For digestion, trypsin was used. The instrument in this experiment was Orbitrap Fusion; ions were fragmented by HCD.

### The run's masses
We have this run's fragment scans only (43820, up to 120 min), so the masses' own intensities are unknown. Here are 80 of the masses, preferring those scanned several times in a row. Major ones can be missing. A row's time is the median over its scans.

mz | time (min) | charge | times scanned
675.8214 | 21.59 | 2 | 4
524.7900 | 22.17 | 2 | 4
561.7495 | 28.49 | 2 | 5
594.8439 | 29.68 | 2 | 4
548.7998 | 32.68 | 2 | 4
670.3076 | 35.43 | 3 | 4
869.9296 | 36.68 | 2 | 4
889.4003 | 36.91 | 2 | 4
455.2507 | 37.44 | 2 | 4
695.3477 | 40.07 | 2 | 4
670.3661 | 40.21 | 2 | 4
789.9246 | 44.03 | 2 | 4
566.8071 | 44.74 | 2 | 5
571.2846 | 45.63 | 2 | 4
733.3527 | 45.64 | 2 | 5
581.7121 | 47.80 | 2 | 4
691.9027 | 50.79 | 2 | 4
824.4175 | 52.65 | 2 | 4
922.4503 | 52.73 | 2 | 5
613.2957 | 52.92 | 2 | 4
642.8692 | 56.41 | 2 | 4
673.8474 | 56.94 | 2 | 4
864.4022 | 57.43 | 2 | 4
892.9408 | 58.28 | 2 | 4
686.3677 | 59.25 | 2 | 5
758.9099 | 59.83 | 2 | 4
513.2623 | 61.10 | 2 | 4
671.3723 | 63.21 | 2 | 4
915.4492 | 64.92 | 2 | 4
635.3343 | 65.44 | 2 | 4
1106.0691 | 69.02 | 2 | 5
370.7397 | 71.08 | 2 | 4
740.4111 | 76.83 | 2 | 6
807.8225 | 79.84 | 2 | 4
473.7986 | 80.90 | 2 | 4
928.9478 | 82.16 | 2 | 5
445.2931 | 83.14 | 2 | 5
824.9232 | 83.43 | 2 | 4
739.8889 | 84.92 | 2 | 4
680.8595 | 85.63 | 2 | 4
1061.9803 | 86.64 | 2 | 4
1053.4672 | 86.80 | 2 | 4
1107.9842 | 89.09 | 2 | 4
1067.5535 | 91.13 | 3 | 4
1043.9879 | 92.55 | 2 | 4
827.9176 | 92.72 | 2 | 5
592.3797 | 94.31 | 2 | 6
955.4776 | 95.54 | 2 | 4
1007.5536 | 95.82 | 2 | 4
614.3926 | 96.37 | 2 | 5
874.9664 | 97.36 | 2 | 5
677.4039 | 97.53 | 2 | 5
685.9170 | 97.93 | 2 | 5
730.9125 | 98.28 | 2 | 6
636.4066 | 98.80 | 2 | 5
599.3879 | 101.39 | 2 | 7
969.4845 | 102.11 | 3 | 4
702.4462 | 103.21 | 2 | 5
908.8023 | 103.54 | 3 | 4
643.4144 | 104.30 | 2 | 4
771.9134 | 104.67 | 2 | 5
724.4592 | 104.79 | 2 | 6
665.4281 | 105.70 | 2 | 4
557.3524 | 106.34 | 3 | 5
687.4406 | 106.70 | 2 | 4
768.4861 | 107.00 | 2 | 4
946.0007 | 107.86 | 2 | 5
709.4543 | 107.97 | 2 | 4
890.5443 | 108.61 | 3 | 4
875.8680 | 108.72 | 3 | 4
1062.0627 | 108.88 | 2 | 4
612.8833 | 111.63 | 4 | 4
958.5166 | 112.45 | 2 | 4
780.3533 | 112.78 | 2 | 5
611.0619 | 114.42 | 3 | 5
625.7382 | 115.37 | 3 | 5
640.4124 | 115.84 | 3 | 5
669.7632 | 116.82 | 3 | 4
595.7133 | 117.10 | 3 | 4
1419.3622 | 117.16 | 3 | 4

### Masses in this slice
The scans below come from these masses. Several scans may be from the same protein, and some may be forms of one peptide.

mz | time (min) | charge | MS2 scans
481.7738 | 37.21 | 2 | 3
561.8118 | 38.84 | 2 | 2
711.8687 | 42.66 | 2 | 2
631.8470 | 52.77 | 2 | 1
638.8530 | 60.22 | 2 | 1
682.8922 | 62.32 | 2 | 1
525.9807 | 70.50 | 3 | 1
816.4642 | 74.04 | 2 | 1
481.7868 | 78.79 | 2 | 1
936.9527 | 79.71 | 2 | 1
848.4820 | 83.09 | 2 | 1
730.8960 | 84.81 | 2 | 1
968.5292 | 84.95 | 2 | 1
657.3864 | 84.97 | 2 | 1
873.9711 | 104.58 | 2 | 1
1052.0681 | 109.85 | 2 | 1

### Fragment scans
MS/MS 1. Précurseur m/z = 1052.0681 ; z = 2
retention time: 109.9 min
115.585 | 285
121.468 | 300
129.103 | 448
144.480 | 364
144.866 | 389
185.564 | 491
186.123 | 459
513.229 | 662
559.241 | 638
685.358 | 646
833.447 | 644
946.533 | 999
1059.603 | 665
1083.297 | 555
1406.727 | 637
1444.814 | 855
Peak labels: 833.447 = y8 | 946.533 = y9 +I | 1059.603 = y10 +L | 1444.814 = y14 | 559.241 = b6 | 129.103 = y1-18
Interpretation: GASVEDVANTVLITALQSEGK at M+1 (very likely)

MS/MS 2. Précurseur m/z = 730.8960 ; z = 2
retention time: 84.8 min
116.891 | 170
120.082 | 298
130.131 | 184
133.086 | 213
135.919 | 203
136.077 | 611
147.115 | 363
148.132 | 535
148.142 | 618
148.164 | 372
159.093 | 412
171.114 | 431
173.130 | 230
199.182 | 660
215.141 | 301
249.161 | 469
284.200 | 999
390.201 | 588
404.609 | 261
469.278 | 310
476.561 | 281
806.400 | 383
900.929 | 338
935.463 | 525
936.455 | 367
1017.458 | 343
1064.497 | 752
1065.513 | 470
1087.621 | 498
Peak labels: 147.115 = y1 +K | 390.201 = y3 +NE | 806.400 = y7 | 935.463 = y8 +E | 1064.497 = y9 +E | 171.114 = b2 +GL | 284.200 = b3 +L
Interpretation: GLLLEEMTAINEK (near certain)

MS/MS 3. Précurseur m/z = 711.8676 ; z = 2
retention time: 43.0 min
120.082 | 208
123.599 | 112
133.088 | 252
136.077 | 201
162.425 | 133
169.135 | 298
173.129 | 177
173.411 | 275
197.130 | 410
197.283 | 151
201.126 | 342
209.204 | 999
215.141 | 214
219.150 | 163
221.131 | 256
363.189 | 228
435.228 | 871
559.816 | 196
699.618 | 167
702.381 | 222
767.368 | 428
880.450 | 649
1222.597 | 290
Peak labels: 363.189 = y3 +SEK | 767.368 = y6 +FEQ | 880.450 = y7 +L | 1222.597 = y10 +DNL | 201.126 = b2 +VT | 173.129 = a2 | 120.082 = imm F
Interpretation: VTDNLLFEQSEK (very likely)

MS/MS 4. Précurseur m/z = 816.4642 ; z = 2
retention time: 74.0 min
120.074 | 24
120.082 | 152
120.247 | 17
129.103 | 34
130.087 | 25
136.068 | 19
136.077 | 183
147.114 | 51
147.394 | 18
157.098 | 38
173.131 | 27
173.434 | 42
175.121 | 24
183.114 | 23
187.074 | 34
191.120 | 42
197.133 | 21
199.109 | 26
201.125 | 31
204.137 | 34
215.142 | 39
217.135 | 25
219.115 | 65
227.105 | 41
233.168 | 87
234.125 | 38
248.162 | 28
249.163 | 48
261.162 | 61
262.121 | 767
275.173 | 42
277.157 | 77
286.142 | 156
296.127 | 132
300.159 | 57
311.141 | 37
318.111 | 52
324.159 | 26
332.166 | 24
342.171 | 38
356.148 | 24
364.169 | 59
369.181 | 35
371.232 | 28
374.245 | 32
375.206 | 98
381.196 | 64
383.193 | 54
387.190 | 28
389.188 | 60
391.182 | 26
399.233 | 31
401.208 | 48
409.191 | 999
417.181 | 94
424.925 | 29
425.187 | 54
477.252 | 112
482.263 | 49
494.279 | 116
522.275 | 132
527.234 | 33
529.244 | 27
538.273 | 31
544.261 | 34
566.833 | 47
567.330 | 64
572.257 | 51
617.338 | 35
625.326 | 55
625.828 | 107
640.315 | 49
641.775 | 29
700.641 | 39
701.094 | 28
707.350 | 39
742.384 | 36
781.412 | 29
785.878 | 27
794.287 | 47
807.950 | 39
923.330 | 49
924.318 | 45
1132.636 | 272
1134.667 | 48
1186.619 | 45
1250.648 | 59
Peak labels: 147.114 = y1 +K | 204.137 = y2 +G | 275.173 = y3 +A | 374.245 = y4 +V | 1132.636 = y11 | 566.833 = y11(2+) | 617.338 = y12(2+) +T | 157.098 = b2 +VG | 286.142 = b3 +E | 399.233 = b4 +L | 130.087 = y1-17 | 482.263 = b5-18 | 129.103 = a2 | 371.232 = a4 | 807.950 = p-17(2+) | 120.082 = imm F | 567.330 = y11(2+) M+1
Interpretation: VGELTPFSNTIVVAGK (near certain)

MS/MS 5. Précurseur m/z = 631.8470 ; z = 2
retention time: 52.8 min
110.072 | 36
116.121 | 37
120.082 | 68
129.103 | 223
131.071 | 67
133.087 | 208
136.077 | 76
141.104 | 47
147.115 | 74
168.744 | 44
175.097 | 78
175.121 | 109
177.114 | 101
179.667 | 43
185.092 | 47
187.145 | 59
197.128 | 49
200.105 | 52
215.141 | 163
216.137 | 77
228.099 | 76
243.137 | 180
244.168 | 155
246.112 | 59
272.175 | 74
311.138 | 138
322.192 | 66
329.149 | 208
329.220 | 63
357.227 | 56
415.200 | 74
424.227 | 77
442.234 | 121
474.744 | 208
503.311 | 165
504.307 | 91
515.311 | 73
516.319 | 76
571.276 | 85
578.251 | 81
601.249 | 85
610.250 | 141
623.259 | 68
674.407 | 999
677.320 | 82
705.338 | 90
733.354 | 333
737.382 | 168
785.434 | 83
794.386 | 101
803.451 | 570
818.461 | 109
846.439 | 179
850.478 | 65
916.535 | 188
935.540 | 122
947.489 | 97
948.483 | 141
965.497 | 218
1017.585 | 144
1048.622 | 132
Peak labels: 175.121 = y1 +R | 322.192 = y2 +F | 674.407 = y6 | 803.451 = y7 +E | 916.535 = y8 +L | 1017.585 = y9 +T | 246.112 = b3 +SGT | 785.434 = y7-18 | 228.099 = b3-18 | 329.149 = b4-18 | 442.234 = b5-18 | 571.276 = b6-18 | 120.082 = imm F
Interpretation: SGTTLEPAIAFR (near certain)
Further peaks fit a co-eluting peptide: LWDLTTGTTTR (2+), giving 415.200 = b3 | 737.382 = y7 | 850.478 = y8 | 965.497 = y9

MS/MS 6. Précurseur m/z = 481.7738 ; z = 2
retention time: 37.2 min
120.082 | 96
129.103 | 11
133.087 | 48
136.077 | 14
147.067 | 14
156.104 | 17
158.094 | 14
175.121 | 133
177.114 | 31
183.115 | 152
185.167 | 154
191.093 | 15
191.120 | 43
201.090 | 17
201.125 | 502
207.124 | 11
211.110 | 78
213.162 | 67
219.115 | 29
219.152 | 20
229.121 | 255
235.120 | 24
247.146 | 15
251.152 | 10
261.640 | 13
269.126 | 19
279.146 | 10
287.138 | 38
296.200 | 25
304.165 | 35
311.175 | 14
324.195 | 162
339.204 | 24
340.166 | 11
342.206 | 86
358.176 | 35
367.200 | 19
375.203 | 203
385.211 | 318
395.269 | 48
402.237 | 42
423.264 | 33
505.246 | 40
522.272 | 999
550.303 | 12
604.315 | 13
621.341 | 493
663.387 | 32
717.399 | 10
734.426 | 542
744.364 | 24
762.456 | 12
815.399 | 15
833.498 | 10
Peak labels: 175.121 = y1 +R | 304.165 = y2 +E | 375.203 = y3 +A | 522.272 = y4 +F | 261.640 = y4(2+) | 621.341 = y5 +V | 311.175 = y5(2+) | 734.426 = y6 +L | 833.498 = y7 +V | 229.121 = b2 +EV | 342.206 = b3 +L | 158.094 = y1-17 | 287.138 = y2-17 | 358.176 = y3-17 | 505.246 = y4-17 | 604.315 = y5-17 | 717.399 = y6-17 | 211.110 = b2-18 | 324.195 = b3-18 | 423.264 = b4-18 | 201.125 = a2 | 185.167 = internal VL-28 | 191.120 = internal FA-28 | 201.090 = internal AE | 213.162 = internal VL | 219.115 = internal FA | 219.152 = internal VF-28 | 247.146 = internal VF | 120.082 = imm F
Interpretation: EVLVFAER (near certain)

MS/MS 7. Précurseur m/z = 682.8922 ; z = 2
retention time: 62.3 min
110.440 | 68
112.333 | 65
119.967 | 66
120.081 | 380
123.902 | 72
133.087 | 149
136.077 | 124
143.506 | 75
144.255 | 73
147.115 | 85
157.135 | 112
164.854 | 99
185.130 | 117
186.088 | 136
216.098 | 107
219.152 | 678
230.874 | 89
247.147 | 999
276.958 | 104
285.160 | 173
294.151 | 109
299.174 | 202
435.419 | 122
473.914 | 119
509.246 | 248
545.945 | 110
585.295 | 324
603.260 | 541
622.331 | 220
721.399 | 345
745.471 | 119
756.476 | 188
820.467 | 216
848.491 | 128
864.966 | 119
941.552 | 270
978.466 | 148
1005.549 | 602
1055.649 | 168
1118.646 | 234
Peak labels: 147.115 = y1 +K | 294.151 = y2 +M[Oxidation] | 509.246 = y4 +NT | 622.331 = y5 +L | 721.399 = y6 +V | 820.467 = y7 +V | 1005.549 = y9 +GQ | 247.147 = b2 +VF | 941.552 = y9-64 | 219.152 = a2 | 186.088 = internal GQ | 216.098 = internal NT | 285.160 = internal GQV | 299.174 = internal IGQ | 120.081 = imm F
Interpretation: VFIGQVVLNTM[Oxidation]K (near certain)

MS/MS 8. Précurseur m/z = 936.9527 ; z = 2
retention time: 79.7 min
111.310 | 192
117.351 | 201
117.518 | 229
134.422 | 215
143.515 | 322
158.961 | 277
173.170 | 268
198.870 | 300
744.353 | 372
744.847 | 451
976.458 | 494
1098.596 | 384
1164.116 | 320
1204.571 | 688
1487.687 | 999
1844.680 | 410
Peak labels: 976.458 = y7 | 1204.571 = y9 +ID | 1487.687 = y12 +PGE | 744.353 = y12(2+)
Interpretation: VAQSPGEIDFETFYNR (toss-up)

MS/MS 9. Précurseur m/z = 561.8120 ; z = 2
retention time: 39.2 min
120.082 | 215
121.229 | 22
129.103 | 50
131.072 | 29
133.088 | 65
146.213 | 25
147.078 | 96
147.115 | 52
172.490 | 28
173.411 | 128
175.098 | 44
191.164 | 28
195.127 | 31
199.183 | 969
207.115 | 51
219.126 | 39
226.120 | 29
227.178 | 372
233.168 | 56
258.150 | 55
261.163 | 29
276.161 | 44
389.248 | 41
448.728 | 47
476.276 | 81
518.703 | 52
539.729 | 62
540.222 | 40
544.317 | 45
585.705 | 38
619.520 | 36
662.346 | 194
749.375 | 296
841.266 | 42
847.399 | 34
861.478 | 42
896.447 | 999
Peak labels: 147.115 = y1 +K | 276.161 = y2 +E | 389.248 = y3 +I | 476.276 = y4 +S | 662.346 = y6 +GE | 749.375 = y7 +S | 896.447 = y8 +F | 448.728 = y8(2+) | 227.178 = b2 +LI | 129.103 = y1-18 | 258.150 = y2-18 | 199.183 = a2 | 233.168 = internal IF-28 | 261.163 = internal IF | 120.082 = imm F
Interpretation: LIFSGESIEK (near certain)

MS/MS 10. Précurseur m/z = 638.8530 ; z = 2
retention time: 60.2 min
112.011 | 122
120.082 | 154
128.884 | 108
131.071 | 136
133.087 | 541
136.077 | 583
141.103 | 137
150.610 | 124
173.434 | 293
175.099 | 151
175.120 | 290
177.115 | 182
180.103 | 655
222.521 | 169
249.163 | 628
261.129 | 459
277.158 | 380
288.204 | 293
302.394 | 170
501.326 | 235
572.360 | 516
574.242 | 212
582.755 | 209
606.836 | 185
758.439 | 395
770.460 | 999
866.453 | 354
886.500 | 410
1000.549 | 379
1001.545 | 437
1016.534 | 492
Peak labels: 175.120 = y1 +R | 288.204 = y2 +I | 501.326 = y4 +NV | 572.360 = y5 +A | 758.439 = y6 +W | 886.500 = y7 +Q | 1000.549 = y8 +N | 277.158 = b2 +IY | 249.163 = a2 | 136.077 = imm Y | 1001.545 = y8 M+1
Interpretation: IYNQWANVIR (near certain)

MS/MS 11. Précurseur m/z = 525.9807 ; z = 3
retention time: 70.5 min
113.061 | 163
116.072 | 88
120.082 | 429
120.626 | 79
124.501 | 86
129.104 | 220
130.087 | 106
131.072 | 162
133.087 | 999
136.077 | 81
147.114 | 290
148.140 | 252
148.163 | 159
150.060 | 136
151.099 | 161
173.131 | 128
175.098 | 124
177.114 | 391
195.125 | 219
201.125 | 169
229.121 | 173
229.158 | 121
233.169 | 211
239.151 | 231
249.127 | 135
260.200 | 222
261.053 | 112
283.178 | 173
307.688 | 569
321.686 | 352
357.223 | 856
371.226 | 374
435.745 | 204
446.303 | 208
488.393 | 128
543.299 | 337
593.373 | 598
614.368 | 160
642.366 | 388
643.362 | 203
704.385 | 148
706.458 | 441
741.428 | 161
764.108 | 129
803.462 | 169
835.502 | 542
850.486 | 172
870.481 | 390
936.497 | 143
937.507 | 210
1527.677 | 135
Peak labels: 147.114 = y1 +K | 260.200 = y2 +L | 446.303 = y4 +SV | 593.373 = y5 +F | 706.458 = y6 +I | 835.502 = y7 +E | 543.299 = b4 | 642.366 = b5 +V | 321.686 = b5(2+) | 741.428 = b6 +V | 870.481 = b7 +E | 435.745 = b7(2+) | 129.104 = y1-18 | 130.087 = y1-17 | 614.368 = a5 | 120.082 = imm F
Interpretation: KREEVVEIFSVLK (near certain)

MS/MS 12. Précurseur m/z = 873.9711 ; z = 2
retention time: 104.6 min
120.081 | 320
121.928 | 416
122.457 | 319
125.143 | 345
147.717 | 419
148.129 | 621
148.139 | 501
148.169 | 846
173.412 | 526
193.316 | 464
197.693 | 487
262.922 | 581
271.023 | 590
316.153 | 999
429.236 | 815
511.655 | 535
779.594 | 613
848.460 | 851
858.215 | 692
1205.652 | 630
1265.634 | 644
Peak labels: 848.460 = y8 | 316.153 = b3 +SDI | 429.236 = b4 +I | 120.081 = imm F
Interpretation: SDIILLDEPFASLDAK (toss-up)

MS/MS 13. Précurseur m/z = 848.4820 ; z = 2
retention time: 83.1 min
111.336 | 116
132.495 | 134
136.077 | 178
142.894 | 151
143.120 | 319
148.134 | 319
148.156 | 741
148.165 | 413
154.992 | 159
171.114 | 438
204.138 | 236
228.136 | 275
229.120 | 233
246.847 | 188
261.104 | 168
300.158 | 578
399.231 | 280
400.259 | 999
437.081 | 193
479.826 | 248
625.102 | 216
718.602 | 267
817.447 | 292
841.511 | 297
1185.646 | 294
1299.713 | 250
Peak labels: 204.138 = y2 +GK | 400.259 = y4 +PV | 171.114 = b2 +GL | 300.158 = b3 +E | 399.231 = b4 +V | 143.120 = a2
Interpretation: GLEVIDTGAPIMVPVGK (very likely)

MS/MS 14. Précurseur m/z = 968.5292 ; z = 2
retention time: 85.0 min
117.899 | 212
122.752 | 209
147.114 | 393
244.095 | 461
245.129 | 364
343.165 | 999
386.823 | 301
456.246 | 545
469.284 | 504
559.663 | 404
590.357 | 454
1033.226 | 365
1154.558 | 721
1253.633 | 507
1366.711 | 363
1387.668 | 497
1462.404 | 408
Peak labels: 147.114 = y1 +K | 1154.558 = y10 | 1253.633 = y11 +V | 1366.711 = y12 +L | 343.165 = b3 +VDQ | 456.246 = b4 +I | 244.095 = internal DQ
Interpretation: VDQIILVGSENNVYMIK at M+1 (very likely)

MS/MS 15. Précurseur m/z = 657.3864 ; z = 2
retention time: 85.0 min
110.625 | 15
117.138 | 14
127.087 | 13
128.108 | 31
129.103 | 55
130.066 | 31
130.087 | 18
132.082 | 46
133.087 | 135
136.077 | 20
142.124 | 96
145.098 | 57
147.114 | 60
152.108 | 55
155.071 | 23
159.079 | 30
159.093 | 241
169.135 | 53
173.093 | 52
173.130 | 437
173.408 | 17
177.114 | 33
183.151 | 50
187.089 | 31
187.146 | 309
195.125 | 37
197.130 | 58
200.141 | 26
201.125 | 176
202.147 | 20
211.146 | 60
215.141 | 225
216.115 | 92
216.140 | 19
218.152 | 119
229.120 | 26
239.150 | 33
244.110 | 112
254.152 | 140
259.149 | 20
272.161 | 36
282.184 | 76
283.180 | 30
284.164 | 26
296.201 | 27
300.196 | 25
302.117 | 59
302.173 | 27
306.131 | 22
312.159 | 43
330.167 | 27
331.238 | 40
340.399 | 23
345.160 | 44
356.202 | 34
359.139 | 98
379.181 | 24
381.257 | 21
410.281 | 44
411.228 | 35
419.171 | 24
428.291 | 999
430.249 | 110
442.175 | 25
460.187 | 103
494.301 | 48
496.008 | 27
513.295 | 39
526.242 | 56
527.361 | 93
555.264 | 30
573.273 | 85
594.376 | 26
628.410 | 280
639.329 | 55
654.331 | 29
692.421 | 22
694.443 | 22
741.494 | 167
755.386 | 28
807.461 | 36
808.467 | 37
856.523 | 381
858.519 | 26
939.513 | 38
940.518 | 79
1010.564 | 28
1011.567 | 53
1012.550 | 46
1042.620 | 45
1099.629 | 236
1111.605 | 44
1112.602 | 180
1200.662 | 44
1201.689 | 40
Peak labels: 147.114 = y1 +K | 218.152 = y2 +A | 331.238 = y3 +L | 428.291 = y4 +P | 527.361 = y5 +V | 628.410 = y6 +T | 741.494 = y7 +I | 856.523 = y8 +D | 1099.629 = y10 +GW | 215.141 = b2 +LT | 272.161 = b3 +G | 573.273 = b5 +WD | 129.103 = y1-18 | 130.087 = y1-17 | 200.141 = y2-18 | 201.125 = y2-17 | 410.281 = y4-18 | 513.295 = y9-17(2+) | 197.130 = b2-18 | 254.152 = b3-18 | 555.264 = b5-18 | 187.146 = a2 | 159.079 = internal TG | 183.151 = internal PL-28 | 211.146 = internal PL | 216.115 = internal GW-28 | 229.120 = internal DI | 244.110 = internal GW | 282.184 = internal PLA | 302.117 = internal WD | 312.159 = internal DIT-18 | 330.167 = internal DIT | 345.160 = internal TGW | 359.139 = internal GWD | 381.257 = internal VPLA | 460.187 = internal TGWD | 159.093 = imm W
Interpretation: LTGWDITVPLAK (near certain)

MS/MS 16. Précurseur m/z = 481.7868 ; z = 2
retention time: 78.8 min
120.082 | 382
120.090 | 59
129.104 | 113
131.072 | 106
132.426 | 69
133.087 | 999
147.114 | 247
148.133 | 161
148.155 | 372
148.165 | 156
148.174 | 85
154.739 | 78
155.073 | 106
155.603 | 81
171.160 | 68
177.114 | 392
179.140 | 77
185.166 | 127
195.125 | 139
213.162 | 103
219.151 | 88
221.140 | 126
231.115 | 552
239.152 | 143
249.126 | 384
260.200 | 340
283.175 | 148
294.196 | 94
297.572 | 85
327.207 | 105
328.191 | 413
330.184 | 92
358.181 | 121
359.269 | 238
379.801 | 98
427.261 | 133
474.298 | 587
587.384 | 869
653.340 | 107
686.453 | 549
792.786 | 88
Peak labels: 147.114 = y1 +K | 260.200 = y2 +L | 359.269 = y3 +V | 474.298 = y4 +D | 587.384 = y5 +L | 294.196 = y5(2+) | 686.453 = y6 +V | 129.104 = y1-18 | 358.181 = b3-18 | 249.126 = a2 | 185.166 = internal VL-28 | 213.162 = internal VL | 328.191 = internal VLD | 427.261 = internal VLDV | 120.082 = imm F
Interpretation: EFVLDVLK (near certain)

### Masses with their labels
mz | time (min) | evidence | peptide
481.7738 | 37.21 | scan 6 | EVLVFAER
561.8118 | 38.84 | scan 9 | LIFSGESIEK
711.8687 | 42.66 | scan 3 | VTDNLLFEQSEK
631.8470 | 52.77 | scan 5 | SGTTLEPAIAFR
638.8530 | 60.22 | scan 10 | IYNQWANVIR
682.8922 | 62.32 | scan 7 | VFIGQVVLNTM[Oxidation]K
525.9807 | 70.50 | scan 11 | KREEVVEIFSVLK
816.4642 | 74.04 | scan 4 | VGELTPFSNTIVVAGK
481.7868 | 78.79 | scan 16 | EFVLDVLK
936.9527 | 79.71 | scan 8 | VAQSPGEIDFETFYNR (uncertain)
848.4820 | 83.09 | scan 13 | GLEVIDTGAPIMVPVGK
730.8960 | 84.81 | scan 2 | GLLLEEMTAINEK
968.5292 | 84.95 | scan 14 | VDQIILVGSENNVYMIK at M+1
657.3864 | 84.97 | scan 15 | LTGWDITVPLAK
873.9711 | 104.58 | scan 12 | SDIILLDEPFASLDAK (uncertain)
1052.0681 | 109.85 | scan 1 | GASVEDVANTVLITALQSEGK at M+1